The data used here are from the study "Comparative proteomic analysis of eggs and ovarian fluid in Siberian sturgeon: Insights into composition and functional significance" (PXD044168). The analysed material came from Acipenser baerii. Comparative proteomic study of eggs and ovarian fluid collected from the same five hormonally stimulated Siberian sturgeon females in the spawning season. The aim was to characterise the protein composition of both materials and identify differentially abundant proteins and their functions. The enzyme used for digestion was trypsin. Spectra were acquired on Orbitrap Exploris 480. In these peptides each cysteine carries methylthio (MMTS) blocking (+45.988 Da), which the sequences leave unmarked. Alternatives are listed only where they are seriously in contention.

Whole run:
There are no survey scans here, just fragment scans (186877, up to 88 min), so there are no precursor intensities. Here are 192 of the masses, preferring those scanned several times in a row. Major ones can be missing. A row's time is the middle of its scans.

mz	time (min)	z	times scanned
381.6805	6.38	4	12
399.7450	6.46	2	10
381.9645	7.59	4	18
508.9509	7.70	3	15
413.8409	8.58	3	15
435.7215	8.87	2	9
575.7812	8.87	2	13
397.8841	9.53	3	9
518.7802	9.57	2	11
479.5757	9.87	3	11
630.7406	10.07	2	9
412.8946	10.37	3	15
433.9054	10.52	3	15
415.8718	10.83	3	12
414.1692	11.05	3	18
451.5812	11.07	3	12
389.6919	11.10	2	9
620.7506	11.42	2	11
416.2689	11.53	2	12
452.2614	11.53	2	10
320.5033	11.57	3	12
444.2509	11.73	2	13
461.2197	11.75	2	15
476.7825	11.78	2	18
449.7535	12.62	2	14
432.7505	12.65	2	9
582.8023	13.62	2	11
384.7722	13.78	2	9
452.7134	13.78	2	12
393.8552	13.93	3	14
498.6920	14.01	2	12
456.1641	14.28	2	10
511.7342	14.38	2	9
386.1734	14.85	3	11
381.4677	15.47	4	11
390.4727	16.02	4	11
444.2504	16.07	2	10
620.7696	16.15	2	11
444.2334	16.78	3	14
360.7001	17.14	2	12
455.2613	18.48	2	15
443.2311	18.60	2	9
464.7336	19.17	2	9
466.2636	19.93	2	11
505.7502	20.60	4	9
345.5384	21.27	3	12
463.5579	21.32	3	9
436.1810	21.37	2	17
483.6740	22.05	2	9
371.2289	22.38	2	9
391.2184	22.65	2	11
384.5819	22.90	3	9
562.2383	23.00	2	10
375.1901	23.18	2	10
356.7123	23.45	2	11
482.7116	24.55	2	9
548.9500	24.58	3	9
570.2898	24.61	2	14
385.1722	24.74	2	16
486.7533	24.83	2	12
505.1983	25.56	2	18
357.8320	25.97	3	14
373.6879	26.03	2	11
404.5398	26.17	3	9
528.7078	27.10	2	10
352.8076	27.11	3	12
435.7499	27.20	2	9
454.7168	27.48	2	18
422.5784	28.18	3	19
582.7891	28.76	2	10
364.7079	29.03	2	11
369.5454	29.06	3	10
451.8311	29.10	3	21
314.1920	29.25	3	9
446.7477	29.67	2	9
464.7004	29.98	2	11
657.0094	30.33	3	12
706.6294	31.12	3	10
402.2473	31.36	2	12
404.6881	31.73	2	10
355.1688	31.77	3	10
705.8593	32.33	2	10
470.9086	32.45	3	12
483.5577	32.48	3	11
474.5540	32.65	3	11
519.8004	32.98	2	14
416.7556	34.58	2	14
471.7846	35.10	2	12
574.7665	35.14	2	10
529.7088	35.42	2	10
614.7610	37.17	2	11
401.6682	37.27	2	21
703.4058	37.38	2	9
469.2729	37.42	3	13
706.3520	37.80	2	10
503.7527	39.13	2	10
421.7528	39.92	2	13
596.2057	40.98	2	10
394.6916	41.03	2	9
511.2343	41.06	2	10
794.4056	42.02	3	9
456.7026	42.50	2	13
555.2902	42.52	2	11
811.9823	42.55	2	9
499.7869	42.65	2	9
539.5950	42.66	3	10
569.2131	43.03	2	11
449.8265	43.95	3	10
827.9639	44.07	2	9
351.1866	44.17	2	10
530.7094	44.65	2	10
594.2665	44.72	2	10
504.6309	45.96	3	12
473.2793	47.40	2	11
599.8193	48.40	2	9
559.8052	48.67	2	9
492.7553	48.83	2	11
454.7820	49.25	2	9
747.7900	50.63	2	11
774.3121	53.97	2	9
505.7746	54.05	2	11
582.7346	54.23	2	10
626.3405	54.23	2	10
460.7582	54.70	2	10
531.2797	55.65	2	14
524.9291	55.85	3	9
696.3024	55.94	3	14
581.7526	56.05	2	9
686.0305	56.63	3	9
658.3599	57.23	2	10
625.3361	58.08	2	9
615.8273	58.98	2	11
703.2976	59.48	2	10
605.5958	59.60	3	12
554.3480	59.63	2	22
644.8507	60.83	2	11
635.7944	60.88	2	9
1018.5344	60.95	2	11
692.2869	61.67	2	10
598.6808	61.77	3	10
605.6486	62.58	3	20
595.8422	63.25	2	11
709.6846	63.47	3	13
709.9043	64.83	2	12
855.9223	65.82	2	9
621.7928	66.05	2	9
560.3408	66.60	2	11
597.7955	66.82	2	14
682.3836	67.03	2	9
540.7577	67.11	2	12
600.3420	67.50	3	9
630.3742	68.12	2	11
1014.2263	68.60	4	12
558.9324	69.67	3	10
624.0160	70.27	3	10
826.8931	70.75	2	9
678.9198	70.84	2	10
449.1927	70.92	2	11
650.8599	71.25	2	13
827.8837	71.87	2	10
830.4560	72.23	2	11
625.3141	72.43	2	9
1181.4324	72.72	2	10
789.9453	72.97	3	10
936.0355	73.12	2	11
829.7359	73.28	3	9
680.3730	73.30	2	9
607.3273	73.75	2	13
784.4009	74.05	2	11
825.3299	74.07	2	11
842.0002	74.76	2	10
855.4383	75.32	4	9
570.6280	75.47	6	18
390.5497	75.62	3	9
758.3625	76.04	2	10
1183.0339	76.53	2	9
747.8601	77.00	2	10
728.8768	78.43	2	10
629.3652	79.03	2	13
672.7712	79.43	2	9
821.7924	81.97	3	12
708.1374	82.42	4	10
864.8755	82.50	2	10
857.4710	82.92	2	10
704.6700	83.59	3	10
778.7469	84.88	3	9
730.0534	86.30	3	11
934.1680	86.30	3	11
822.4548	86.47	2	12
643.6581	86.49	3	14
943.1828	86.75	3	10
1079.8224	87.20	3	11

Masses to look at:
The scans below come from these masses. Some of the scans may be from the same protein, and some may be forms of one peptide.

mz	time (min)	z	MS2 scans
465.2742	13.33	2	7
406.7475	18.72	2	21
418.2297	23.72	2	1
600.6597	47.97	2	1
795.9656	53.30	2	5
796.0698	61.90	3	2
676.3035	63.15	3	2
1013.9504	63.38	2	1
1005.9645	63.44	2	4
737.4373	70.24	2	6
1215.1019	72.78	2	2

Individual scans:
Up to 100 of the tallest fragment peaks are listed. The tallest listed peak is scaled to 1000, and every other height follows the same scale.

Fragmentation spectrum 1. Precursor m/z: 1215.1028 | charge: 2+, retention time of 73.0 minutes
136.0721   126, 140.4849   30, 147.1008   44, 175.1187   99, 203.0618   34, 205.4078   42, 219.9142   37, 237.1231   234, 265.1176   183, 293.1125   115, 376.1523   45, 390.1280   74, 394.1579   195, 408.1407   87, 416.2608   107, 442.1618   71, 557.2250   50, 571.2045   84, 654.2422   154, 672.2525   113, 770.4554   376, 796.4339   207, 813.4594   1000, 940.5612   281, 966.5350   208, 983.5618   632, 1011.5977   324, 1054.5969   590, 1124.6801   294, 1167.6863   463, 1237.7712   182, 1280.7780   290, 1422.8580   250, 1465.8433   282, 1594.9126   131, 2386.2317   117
Interpreted peaks: [(175.1187, "y1"), (237.1231, "a2"), (265.1176, "b2"), (293.1125, "int YE"), (376.1523, "b3-H2O"), (390.1280, "int EYD-H2O"), (394.1579, "b3"), (408.1407, "int EYD"), (416.2608, "y4"), (442.1618, "int YDY"), (557.2250, "b4"), (571.2045, "int YEYD"), (654.2422, "b5-H2O"), (672.2525, "b5"), (796.4339, "y7-NH3"), (813.4594, "y7"), (966.5350, "y9-NH3"), (983.5618, "y9"), (1054.5969, "y10"), (1167.6863, "y11"), (1280.7780, "y12"), (1465.8433, "y14"), (1594.9126, "y15")]
Best hit: TYEYDYEGQLLAGLPEK(+43.01)GLAR
Confidence: 85%
Alternative assignments: none of these (confidence 15%)

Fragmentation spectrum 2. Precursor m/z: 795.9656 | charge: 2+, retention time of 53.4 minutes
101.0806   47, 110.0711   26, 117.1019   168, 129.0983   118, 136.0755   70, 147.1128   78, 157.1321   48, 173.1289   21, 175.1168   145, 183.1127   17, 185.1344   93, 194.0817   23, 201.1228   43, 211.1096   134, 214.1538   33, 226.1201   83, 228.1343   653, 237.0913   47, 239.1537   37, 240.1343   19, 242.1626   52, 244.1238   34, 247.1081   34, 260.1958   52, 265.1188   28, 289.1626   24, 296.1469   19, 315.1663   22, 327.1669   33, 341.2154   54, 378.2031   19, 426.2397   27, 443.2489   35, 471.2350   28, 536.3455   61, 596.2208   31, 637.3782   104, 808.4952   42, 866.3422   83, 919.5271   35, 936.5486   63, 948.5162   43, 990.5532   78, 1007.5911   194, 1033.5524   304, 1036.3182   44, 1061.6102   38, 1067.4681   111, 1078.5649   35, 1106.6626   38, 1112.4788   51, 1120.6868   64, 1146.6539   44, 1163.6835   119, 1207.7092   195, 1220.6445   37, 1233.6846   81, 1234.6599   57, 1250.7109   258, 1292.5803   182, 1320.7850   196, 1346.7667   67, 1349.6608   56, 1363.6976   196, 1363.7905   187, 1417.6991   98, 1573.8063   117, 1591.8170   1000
Interpreted peaks: [(136.0755, "imm(Y)"), (147.1128, "y1"), (211.1096, "b2-NH3"), (228.1343, "b2"), (260.1958, "y2"), (315.1663, "int SGVA"), (341.2154, "b3"), (378.2031, "int TYL"), (536.3455, "y4"), (637.3782, "b7-H2O"), (808.4952, "y6"), (919.5271, "y7-NH3"), (936.5486, "y7"), (990.5532, "y8-NH3"), (1007.5911, "y8"), (1106.6626, "y9"), (1146.6539, "y10-NH3"), (1163.6835, "y10"), (1233.6846, "y11-NH3"), (1250.7109, "y11"), (1346.7667, "y12-NH3"), (1363.7905, "y12")]
Best hit: VQISGVAQK(+43.01)TYLLK
Confidence: 90%
Alternative assignments: none

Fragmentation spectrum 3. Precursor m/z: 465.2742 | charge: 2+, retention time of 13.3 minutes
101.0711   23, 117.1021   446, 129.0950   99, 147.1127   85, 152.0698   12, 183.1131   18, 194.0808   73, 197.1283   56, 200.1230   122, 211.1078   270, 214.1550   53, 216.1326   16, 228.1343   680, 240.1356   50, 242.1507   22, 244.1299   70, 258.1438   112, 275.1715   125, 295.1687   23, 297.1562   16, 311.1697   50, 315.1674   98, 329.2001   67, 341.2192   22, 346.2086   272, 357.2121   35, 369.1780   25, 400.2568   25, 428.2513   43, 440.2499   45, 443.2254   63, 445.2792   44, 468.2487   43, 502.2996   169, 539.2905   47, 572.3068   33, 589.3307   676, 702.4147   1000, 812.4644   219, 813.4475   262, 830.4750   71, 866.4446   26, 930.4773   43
Against scan 2, this peptide measures about 661.38 Da lighter. Shared peaks include scan 2's b2, b3 and y1. Shifted by that mass: that scan's y7 to 275.1715 (y2 here), y8 to 346.2086 (y3 here), y9 to 445.2792 (y4 here), y10 to 502.2996 (y5 here), y11 to 589.3307 (y6 here).
Interpreted peaks: [(101.0711, "imm(Q)"), (147.1127, "y1"), (211.1078, "b2-NH3"), (214.1550, "int QI-CO"), (228.1343, "b2"), (242.1507, "int QI"), (244.1299, "int SGV"), (258.1438, "y2-NH3"), (275.1715, "y2"), (295.1687, "y6++"), (315.1674, "int SGVA"), (341.2192, "b3"), (346.2086, "y3"), (357.2121, "int ISGV"), (400.2568, "a4"), (428.2513, "b4"), (445.2792, "y4"), (468.2487, "b5-NH3"), (502.2996, "y5"), (572.3068, "y6-NH3"), (589.3307, "y6"), (702.4147, "y7"), (812.4644, "y8-H2O"), (813.4475, "y8-NH3"), (830.4750, "y8")]
Best hit: VQISGVAQK
Confidence: 99%
Alternative assignments: none

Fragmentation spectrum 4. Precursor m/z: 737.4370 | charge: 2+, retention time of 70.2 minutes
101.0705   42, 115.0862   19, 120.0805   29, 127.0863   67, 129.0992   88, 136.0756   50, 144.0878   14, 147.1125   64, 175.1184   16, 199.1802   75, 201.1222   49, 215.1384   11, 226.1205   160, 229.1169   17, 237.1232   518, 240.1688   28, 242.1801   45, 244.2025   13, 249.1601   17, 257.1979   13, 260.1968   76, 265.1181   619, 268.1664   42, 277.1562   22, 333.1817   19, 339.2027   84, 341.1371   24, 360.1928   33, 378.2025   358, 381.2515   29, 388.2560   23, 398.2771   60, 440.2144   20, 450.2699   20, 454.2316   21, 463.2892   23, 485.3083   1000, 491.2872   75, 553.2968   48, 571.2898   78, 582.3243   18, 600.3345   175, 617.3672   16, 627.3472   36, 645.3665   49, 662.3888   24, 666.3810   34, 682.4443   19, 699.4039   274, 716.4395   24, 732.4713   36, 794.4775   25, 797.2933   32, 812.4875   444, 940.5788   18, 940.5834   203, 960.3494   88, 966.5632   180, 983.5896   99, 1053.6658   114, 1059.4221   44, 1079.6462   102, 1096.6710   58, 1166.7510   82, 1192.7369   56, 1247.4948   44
Interpreted peaks: [(101.0705, "imm(Q)"), (136.0756, "imm(Y)"), (147.1125, "y1"), (226.1205, "int PQ"), (237.1232, "a2"), (249.1601, "int YL-CO"), (260.1968, "y2"), (265.1181, "b2"), (277.1562, "int YL"), (339.2027, "int PQI"), (360.1928, "b3-H2O"), (378.2025, "b3"), (388.2560, "y3"), (398.2771, "int LLK(+43.01)"), (440.2144, "int VDPQ"), (454.2316, "int DPQI"), (463.2892, "a4"), (485.3083, "y4"), (491.2872, "b4"), (582.3243, "y5-H2O"), (600.3345, "y5"), (645.3665, "b5-NH3"), (662.3888, "b5"), (699.4039, "y6"), (794.4775, "y7-H2O"), (812.4875, "y7"), (966.5632, "y8-NH3"), (983.5896, "y8"), (1079.6462, "y9-NH3"), (1096.6710, "y9"), (1192.7369, "y10-NH3")]
Best hit: TYLLK(+43.01)IVDPQIK
Confidence: 90%
Alternative assignments: none

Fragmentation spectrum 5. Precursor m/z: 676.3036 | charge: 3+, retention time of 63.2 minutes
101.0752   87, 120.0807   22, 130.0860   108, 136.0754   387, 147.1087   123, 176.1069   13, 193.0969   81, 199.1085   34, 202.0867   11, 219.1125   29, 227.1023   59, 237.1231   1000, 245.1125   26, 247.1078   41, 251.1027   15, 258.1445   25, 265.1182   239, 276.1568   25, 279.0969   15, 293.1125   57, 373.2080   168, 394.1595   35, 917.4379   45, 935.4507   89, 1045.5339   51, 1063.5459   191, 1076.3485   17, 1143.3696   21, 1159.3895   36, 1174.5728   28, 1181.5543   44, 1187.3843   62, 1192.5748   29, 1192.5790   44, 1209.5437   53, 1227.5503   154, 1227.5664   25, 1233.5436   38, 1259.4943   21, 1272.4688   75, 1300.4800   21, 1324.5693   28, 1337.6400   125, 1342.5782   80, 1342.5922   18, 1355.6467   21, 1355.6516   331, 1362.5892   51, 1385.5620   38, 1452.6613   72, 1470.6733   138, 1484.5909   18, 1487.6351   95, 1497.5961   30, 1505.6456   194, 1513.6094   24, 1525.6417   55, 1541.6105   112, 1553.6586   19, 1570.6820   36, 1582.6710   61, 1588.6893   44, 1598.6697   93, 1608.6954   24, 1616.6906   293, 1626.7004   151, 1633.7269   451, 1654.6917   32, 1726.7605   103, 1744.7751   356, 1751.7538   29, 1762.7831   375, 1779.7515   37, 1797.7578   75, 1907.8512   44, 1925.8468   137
Interpreted peaks: [(130.0860, "y1-NH3"), (136.0754, "imm(Y)"), (199.1085, "int PE-CO"), (227.1023, "int PE"), (237.1231, "a2"), (247.1078, "b2-H2O"), (251.1027, "int YD-CO"), (258.1445, "y2-H2O"), (265.1182, "b2"), (276.1568, "y2"), (279.0969, "int YD"), (293.1125, "int YE"), (373.2080, "y3"), (394.1595, "b3"), (1159.3895, "a9"), (1174.5728, "y11-H2O"), (1187.3843, "b9"), (1192.5790, "y11"), (1272.4688, "a10"), (1300.4800, "b10"), (1337.6400, "y12-H2O"), (1355.6516, "y12"), (1452.6613, "y13-H2O"), (1470.6733, "y13"), (1484.5909, "b12"), (1513.6094, "a13"), (1541.6105, "b13"), (1626.7004, "a14"), (1633.7269, "y14"), (1654.6917, "b14"), (1744.7751, "y15-H2O"), (1751.7538, "b15"), (1762.7831, "y15"), (1907.8512, "y16-H2O"), (1925.8468, "y16")]
Best hit: TYEYDYEGQLLAGLPEK with a calcium ion in place of two protons (+37.947 Da); the site is not settled
Confidence: 90%
Alternative assignments: none

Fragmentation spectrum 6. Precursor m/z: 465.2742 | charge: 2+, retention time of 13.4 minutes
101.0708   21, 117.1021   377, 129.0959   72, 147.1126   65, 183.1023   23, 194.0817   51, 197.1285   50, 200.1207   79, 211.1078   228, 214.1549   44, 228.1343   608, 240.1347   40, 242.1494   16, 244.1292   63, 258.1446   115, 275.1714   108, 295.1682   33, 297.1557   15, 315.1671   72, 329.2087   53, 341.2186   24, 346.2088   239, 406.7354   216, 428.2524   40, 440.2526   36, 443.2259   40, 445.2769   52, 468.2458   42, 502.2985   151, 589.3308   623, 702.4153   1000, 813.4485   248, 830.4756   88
The same precursor as scan 3 and at about the same time. Shared peaks include that scan's y2, y3, y4, y5, y6, y6++, y7 and y8.
Interpreted peaks: [(101.0708, "imm(Q)"), (147.1126, "y1"), (211.1078, "b2-NH3"), (214.1549, "int QI-CO"), (228.1343, "b2"), (242.1494, "int QI"), (244.1292, "int SGV"), (258.1446, "y2-NH3"), (275.1714, "y2"), (295.1682, "y6++"), (315.1671, "int SGVA"), (341.2186, "b3"), (346.2088, "y3"), (406.7354, "y8-H2O++"), (428.2524, "b4"), (445.2769, "y4"), (468.2458, "b5-NH3"), (502.2985, "y5"), (589.3308, "y6"), (702.4153, "y7"), (813.4485, "y8-NH3"), (830.4756, "y8")]
Best hit: VQISGVAQK
Confidence: 99%
Alternative assignments: none

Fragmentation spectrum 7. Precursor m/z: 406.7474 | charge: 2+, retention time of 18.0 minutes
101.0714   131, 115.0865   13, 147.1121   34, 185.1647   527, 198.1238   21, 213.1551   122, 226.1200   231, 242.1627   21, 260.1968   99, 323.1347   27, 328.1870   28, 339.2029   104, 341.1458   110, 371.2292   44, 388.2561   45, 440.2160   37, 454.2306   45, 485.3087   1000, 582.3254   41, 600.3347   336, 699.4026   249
Against scan 4, the neutral mass is about 661.38 Da lighter. The peaks in common include that scan's y1, y2, y3, y4, y5 and y6.
Interpreted peaks: [(101.0714, "imm(Q)"), (147.1121, "y1"), (185.1647, "a2"), (198.1238, "int PQ-CO"), (226.1200, "int PQ"), (260.1968, "y2"), (328.1870, "b3"), (339.2029, "int PQI"), (341.1458, "int DPQ"), (371.2292, "y3-NH3"), (388.2561, "y3"), (440.2160, "int VDPQ"), (454.2306, "int DPQI"), (485.3087, "y4"), (582.3254, "y5-H2O"), (600.3347, "y5"), (699.4026, "y6")]
Best hit: IVDPQIK
Confidence: 99%
Alternative assignments: none

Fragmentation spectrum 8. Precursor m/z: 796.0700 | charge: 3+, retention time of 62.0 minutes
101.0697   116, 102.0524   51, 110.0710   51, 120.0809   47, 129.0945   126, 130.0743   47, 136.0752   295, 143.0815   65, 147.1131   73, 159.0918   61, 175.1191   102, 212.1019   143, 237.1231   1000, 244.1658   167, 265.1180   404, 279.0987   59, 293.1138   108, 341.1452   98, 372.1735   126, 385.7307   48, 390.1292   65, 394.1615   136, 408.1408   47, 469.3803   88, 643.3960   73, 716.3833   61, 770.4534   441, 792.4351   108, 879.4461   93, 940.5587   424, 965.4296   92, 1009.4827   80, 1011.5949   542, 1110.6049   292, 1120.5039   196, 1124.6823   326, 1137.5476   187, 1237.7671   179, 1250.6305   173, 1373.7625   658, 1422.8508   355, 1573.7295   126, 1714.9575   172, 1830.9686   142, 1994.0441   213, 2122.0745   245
Relative to scan 1, this peptide measures about 43.00 Da lighter. Shared peaks include scan 1's b2, b3 and y1. Shifted by that mass: that scan's y7 to 770.4534, y9 to 940.5587, y10 to 1011.5949, y11 to 1124.6823, y12 to 1237.7671.
Interpreted peaks: [(101.0697, "imm(Q)"), (136.0752, "imm(Y)"), (175.1191, "y1"), (237.1231, "a2"), (265.1180, "b2"), (279.0987, "int YD"), (293.1138, "int YE"), (385.7307, "y7++"), (390.1292, "int EYD-H2O"), (394.1615, "b3"), (408.1408, "int EYD"), (770.4534, "y7"), (940.5587, "y9"), (1011.5949, "y10"), (1124.6823, "y11"), (1237.7671, "y12"), (1422.8508, "y14"), (1714.9575, "y16"), (2122.0745, "y19")]
Best hit: TYEYDYEGQLLAGLPEKGLAR
Confidence: 99%
Alternative assignments: none

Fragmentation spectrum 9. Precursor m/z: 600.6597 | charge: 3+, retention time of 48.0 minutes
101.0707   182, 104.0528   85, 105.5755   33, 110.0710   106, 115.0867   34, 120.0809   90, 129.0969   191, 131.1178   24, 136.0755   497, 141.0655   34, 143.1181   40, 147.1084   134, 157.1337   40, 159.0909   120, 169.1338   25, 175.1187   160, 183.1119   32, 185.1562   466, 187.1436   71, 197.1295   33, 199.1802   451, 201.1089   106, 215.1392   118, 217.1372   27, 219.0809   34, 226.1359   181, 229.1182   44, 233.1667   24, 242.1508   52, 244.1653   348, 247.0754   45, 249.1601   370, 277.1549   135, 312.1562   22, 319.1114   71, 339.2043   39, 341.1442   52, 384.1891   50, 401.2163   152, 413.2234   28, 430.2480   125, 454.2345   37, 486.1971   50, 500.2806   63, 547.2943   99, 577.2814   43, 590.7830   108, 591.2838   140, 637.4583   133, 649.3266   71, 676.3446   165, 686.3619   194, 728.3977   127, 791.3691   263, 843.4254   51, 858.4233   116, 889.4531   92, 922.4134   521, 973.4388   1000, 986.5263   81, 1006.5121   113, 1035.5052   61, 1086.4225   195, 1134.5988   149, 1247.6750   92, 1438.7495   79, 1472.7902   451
Interpreted peaks: [(101.0707, "imm(Q)"), (136.0755, "imm(Y)"), (159.0909, "imm(W)"), (244.1653, "y2"), (312.1562, "int VDP"), (339.2043, "int PQI"), (341.1442, "int DPQ"), (413.2234, "y3-NH3"), (430.2480, "y3"), (728.3977, "y12-NH3++"), (1006.5121, "y8"), (1134.5988, "y9"), (1247.6750, "y10"), (1472.7902, "y12")]
Best hit: IVDPQIKEYNGIWPK
Confidence: 40%
Alternative assignments: none of these (confidence 60%)

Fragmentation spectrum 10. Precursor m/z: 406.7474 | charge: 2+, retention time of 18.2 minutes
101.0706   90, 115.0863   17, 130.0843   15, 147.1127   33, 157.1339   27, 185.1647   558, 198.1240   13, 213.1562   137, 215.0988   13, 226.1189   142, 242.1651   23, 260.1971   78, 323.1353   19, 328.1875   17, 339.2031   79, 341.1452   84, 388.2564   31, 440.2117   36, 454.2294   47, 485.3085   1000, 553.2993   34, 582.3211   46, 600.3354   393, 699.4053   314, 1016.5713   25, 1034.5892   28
The same precursor as scan 7 and at about the same time. The peaks in common include scan 7's b3, y1, y2, y3, y4, y5 and y6.
Interpreted peaks: [(101.0706, "imm(Q)"), (130.0843, "y1-NH3"), (147.1127, "y1"), (185.1647, "a2"), (198.1240, "int PQ-CO"), (226.1189, "int PQ"), (260.1971, "y2"), (328.1875, "b3"), (339.2031, "int PQI"), (341.1452, "int DPQ"), (388.2564, "y3"), (440.2117, "int VDPQ"), (454.2294, "int DPQI"), (485.3085, "y4"), (553.2993, "b5"), (582.3211, "y5-H2O"), (600.3354, "y5"), (699.4053, "y6")]
Best hit: IVDPQIK
Confidence: 99%
Alternative assignments: none

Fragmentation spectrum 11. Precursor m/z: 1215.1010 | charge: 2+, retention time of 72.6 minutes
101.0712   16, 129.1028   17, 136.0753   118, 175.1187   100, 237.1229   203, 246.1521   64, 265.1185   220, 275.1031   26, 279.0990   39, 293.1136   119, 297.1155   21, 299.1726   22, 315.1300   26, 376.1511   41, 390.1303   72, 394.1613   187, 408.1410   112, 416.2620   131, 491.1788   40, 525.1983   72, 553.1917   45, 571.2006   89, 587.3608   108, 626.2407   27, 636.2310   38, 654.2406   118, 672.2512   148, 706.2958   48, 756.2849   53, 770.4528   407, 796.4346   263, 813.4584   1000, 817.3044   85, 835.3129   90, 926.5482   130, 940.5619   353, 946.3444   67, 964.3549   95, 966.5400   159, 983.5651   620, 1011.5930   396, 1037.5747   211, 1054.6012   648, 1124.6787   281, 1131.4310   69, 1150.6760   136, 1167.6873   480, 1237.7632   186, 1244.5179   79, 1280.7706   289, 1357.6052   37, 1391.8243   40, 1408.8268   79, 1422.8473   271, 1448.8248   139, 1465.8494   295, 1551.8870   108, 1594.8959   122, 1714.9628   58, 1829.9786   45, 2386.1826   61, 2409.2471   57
The same precursor as scan 1 and at about the same time. Recurring here: that scan's y4, y7, y9, y10, y11, y12, y14 and y15.
Interpreted peaks: [(101.0712, "imm(Q)"), (136.0753, "imm(Y)"), (175.1187, "y1"), (237.1229, "a2"), (265.1185, "b2"), (275.1031, "int YE-H2O"), (279.0990, "int YD"), (293.1136, "int YE"), (299.1726, "int GQL"), (315.1300, "int EGQ"), (376.1511, "b3-H2O"), (390.1303, "int EYD-H2O"), (394.1613, "b3"), (408.1410, "int EYD"), (416.2620, "y4"), (571.2006, "int YEYD"), (587.3608, "y5"), (654.2406, "b5-H2O"), (672.2512, "b5"), (796.4346, "y7-NH3"), (813.4584, "y7"), (817.3044, "b6-H2O"), (835.3129, "b6"), (926.5482, "y8"), (946.3444, "b7-H2O"), (964.3549, "b7"), (966.5400, "y9-NH3"), (983.5651, "y9"), (1037.5747, "y10-NH3"), (1054.6012, "y10"), (1131.4310, "b9-H2O"), (1167.6873, "y11"), (1244.5179, "b10-H2O"), (1280.7706, "y12"), (1357.6052, "b11-H2O"), (1408.8268, "y13"), (1448.8248, "y14-NH3"), (1465.8494, "y14"), (1594.8959, "y15")]
Best hit: TYEYDYEGQLLAGLPEK(+43.01)GLAR
Confidence: 90%
Alternative assignments: none

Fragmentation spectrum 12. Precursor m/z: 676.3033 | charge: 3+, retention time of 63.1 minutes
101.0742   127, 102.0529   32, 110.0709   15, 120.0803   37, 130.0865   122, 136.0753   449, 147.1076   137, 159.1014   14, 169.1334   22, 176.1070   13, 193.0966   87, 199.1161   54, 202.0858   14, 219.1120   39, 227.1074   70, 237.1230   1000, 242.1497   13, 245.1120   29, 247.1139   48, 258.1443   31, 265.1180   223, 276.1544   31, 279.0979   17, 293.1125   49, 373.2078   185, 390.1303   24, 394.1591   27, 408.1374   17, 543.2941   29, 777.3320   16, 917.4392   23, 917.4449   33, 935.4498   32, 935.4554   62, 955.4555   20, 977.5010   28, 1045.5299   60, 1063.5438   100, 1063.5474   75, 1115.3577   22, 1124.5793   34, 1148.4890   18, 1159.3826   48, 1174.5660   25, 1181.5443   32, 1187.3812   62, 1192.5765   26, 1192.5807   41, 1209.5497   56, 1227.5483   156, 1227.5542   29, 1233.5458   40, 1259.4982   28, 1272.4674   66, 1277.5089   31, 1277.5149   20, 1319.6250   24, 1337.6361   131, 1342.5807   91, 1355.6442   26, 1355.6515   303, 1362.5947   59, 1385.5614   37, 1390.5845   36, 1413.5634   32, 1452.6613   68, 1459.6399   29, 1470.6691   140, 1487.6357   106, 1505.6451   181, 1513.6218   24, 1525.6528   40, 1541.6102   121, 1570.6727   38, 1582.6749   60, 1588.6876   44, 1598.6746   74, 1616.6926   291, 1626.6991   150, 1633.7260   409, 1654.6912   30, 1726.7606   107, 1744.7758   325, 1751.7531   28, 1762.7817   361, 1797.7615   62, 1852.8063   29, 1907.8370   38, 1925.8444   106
The same precursor as scan 5 and at about the same time. Recurring here: scan 5's y2, y3, y11, y12, y13, y14, y15 and y16.
Interpreted peaks: [(130.0865, "y1-NH3"), (136.0753, "imm(Y)"), (237.1230, "a2"), (242.1497, "int QL"), (258.1443, "y2-H2O"), (265.1180, "b2"), (276.1544, "y2"), (279.0979, "int YD"), (293.1125, "int YE"), (373.2078, "y3"), (390.1303, "int EYD-H2O"), (394.1591, "b3"), (408.1374, "int EYD"), (1159.3826, "a9"), (1174.5660, "y11-H2O"), (1187.3812, "b9"), (1192.5807, "y11"), (1337.6361, "y12-H2O"), (1355.6515, "y12"), (1385.5614, "a11"), (1413.5634, "b11"), (1452.6613, "y13-H2O"), (1470.6691, "y13"), (1513.6218, "a13"), (1541.6102, "b13"), (1626.6991, "a14"), (1633.7260, "y14"), (1654.6912, "b14"), (1744.7758, "y15-H2O"), (1751.7531, "b15"), (1762.7817, "y15"), (1907.8370, "y16-H2O"), (1925.8444, "y16")]
Best hit: TYEYDYEGQLLAGLPEK and a calcium ion in place of two protons (+37.947 Da), position not fixed by the fragments
Confidence: 90%
Alternative assignments: none

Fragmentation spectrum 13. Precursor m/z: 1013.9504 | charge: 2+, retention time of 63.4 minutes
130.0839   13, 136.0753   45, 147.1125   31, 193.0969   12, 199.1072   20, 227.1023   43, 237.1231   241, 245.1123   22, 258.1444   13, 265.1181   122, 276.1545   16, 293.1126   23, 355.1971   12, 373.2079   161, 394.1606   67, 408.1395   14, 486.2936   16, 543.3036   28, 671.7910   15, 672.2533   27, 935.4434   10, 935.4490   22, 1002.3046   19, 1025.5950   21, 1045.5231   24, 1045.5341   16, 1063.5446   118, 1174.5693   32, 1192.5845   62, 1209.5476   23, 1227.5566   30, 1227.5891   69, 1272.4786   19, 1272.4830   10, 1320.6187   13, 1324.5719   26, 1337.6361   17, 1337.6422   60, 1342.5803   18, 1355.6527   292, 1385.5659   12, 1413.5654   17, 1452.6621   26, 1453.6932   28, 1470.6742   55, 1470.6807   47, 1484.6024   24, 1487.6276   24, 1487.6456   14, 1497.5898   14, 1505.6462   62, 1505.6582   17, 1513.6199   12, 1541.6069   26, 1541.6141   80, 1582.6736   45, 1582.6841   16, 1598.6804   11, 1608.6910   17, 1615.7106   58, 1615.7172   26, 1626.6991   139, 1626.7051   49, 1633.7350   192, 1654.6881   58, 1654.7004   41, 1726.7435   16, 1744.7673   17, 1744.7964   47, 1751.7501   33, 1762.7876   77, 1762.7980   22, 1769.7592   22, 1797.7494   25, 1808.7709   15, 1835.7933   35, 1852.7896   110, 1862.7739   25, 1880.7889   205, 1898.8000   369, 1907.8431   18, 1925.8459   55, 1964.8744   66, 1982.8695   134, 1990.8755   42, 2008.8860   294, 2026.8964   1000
The same neutral mass as scan 12, in a different charge state and at about the same time. Recurring here: scan 12's y2, y3, y11, y12, y13, y14, y15 and y16.
Interpreted peaks: [(130.0839, "y1-NH3"), (136.0753, "imm(Y)"), (147.1125, "y1"), (237.1231, "a2"), (258.1444, "y2-H2O"), (265.1181, "b2"), (276.1545, "y2"), (355.1971, "y3-H2O"), (373.2079, "y3"), (394.1606, "b3"), (408.1395, "int EYD"), (486.2936, "y4"), (672.2533, "b5"), (1002.3046, "b7"), (1025.5950, "y10"), (1174.5693, "y11-H2O"), (1192.5845, "y11"), (1337.6422, "y12-H2O"), (1355.6527, "y12"), (1385.5659, "a11"), (1413.5654, "b11"), (1452.6621, "y13-H2O"), (1470.6807, "y13"), (1484.6024, "b12"), (1513.6199, "a13"), (1541.6141, "b13"), (1615.7172, "y14-H2O"), (1626.6991, "a14"), (1633.7350, "y14"), (1654.7004, "b14"), (1744.7673, "y15-H2O"), (1751.7501, "b15"), (1762.7876, "y15"), (1852.7896, "a16"), (1862.7739, "b16-H2O"), (1880.7889, "b16"), (1907.8431, "y16-H2O"), (1925.8459, "y16"), (2026.8964, "p")]
Best hit: TYEYDYEGQLLAGLPEK with a calcium ion in place of two protons (+37.947 Da); the site is not settled
Confidence: 90%
Alternative assignments: none

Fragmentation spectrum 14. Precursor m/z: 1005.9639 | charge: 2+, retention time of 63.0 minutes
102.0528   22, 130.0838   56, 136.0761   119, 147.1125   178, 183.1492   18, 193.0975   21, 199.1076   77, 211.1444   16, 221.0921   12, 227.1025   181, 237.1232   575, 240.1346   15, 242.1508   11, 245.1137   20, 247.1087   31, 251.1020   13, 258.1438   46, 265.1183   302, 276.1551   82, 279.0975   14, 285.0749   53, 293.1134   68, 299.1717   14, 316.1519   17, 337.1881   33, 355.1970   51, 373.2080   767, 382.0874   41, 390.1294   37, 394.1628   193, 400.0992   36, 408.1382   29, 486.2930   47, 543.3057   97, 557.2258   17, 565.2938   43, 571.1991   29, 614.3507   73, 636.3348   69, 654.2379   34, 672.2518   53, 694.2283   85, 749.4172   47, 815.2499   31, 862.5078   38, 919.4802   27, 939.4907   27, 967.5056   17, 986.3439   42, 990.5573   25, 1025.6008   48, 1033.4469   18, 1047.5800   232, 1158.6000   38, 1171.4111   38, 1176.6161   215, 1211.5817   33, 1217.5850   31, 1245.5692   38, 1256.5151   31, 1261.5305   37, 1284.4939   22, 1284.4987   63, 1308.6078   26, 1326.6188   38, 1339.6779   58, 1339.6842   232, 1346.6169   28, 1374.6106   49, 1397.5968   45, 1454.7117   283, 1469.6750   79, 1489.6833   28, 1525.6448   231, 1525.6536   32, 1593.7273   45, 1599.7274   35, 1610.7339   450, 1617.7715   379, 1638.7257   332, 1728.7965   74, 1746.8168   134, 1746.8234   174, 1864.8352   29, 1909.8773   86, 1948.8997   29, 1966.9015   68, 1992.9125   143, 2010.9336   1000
Relative to scan 13, the neutral mass is about 15.97 Da lighter. The peaks in common include that scan's b2, b3, b5, y1, y2, y3, y4 and y10. Shifted by that mass: scan 13's b7 to 986.3439, b11 to 1397.5968, b13 to 1525.6448, b14 to 1638.7257, b16 to 1864.8352.
Interpreted peaks: [(130.0838, "y1-NH3"), (136.0761, "imm(Y)"), (147.1125, "y1"), (183.1492, "int LP-CO"), (199.1076, "int PE-CO"), (211.1444, "int LP"), (227.1025, "int PE"), (237.1232, "a2"), (242.1508, "int QL"), (247.1087, "b2-H2O"), (251.1020, "int YD-CO"), (258.1438, "y2-H2O"), (265.1183, "b2"), (276.1551, "y2"), (279.0975, "int YD"), (293.1134, "int YE"), (299.1717, "int GQL"), (355.1970, "y3-H2O"), (373.2080, "y3"), (390.1294, "int EYD-H2O"), (394.1628, "b3"), (408.1382, "int EYD"), (486.2930, "y4"), (543.3057, "y5"), (557.2258, "b4"), (571.1991, "int YEYD"), (614.3507, "y6"), (654.2379, "b5-H2O"), (672.2518, "b5"), (986.3439, "b7"), (1025.6008, "y10"), (1158.6000, "y11-H2O"), (1171.4111, "b9"), (1176.6161, "y11"), (1256.5151, "a10"), (1284.4987, "b10"), (1339.6842, "y12"), (1397.5968, "b11"), (1454.7117, "y13"), (1525.6448, "b13"), (1610.7339, "a14"), (1617.7715, "y14"), (1638.7257, "b14"), (1728.7965, "y15-H2O"), (1746.8168, "y15"), (1864.8352, "b16"), (1909.8773, "y16"), (2010.9336, "p")]
Best hit: TYEYDYEGQLLAGLPEK with a sodium ion in place of a proton (+21.982 Da); the site is not settled
Confidence: 90%
Alternative assignments: none

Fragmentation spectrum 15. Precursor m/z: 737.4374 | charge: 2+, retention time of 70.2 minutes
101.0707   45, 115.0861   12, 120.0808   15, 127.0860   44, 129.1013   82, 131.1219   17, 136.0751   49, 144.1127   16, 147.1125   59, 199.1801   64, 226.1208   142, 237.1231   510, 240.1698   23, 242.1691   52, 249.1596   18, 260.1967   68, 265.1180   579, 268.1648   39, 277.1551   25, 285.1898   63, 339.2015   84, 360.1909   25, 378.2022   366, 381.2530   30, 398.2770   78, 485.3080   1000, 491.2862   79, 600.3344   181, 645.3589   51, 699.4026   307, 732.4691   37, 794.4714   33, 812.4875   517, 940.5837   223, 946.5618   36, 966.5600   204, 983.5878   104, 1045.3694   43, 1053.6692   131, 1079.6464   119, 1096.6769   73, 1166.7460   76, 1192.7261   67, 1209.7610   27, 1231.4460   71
The same precursor as scan 4 and at about the same time. The peaks in common include that scan's y1, y2, y4, y5, y6, y7, y8 and y9.
Interpreted peaks: [(101.0707, "imm(Q)"), (129.1013, "y1-H2O"), (136.0751, "imm(Y)"), (147.1125, "y1"), (226.1208, "int PQ"), (237.1231, "a2"), (249.1596, "int YL-CO"), (260.1967, "y2"), (265.1180, "b2"), (277.1551, "int YL"), (285.1898, "int LK(+43.01)"), (339.2015, "int PQI"), (360.1909, "b3-H2O"), (378.2022, "b3"), (398.2770, "int LLK(+43.01)"), (485.3080, "y4"), (491.2862, "b4"), (600.3344, "y5"), (645.3589, "b5-NH3"), (699.4026, "y6"), (794.4714, "y7-H2O"), (812.4875, "y7"), (966.5600, "y8-NH3"), (983.5878, "y8"), (1079.6464, "y9-NH3"), (1096.6769, "y9"), (1192.7261, "y10-NH3"), (1209.7610, "y10")]
Best hit: TYLLK(+43.01)IVDPQIK
Confidence: 90%
Alternative assignments: none

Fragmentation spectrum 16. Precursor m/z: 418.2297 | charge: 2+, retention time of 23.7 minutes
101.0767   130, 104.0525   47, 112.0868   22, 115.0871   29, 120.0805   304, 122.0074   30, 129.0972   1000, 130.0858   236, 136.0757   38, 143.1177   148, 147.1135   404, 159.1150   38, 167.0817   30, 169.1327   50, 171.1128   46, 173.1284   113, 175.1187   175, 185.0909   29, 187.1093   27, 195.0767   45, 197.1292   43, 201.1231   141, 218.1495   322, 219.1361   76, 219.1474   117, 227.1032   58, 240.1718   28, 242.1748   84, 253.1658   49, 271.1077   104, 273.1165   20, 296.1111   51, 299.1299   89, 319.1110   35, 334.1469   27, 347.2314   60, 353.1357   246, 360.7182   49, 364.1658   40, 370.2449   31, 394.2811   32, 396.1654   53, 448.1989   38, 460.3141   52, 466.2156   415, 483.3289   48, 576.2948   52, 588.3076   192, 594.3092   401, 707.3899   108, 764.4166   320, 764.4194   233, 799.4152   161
Interpreted peaks: [(130.0858, "y1-NH3"), (147.1135, "y1"), (296.1111, "y2"), (353.1357, "y3"), (370.2449, "b4"), (466.2156, "y4"), (483.3289, "b5"), (594.3092, "y5"), (707.3899, "y6"), (764.4166, "y7")]
Best hit: AGLKLGCK
Confidence: 99%
Alternative assignments: none

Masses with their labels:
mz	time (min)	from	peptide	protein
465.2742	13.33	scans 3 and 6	VQISGVAQK	Vitellogenin-like (A0AAD8G1Q3)
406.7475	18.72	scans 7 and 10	IVDPQIK	Vitellogenin-like (A0AAD8G1Q3)
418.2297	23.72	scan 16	AGLKLGCK	Vitellogenin-like (A0AAD8G1Q3)
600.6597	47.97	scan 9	IVDPQIKEYNGIWPK (only a guess)	Vitellogenin-like (A0AAD8G1Q3), if the peptide is right
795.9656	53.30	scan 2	VQISGVAQK(+43.01)TYLLK	Vitellogenin-like (A0AAD8G1Q3)
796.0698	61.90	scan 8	TYEYDYEGQLLAGLPEKGLAR	Vitellogenin-like (A0AAD8G1Q3)
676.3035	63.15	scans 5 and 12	TYEYDYEGQLLAGLPEK + a calcium ion in place of two protons (+37.947 Da) (site open)	Vitellogenin-like (A0AAD8G1Q3)
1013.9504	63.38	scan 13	TYEYDYEGQLLAGLPEK with a calcium ion in place of two protons (+37.947 Da); the site is not settled	Vitellogenin-like (A0AAD8G1Q3)
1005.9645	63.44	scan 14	TYEYDYEGQLLAGLPEK with a sodium ion in place of a proton (+21.982 Da); the site is not settled	Vitellogenin-like (A0AAD8G1Q3)
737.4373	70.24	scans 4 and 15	TYLLK(+43.01)IVDPQIK	Vitellogenin-like (A0AAD8G1Q3)
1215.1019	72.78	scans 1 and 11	TYEYDYEGQLLAGLPEK(+43.01)GLAR	Vitellogenin-like (A0AAD8G1Q3)

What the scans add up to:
- Scans 1, 2, 3, 4, 5, 6, 7, 8, 10, 11, 12, 13, 14, 15 and 16: 7 peptides of Vitellogenin-like (AOXY_G13922, A0AAD8G1Q3, Acipenser oxyrinchus). These scans cover residues 29-78 of its 1749 residues. Scan 9 may belong here too.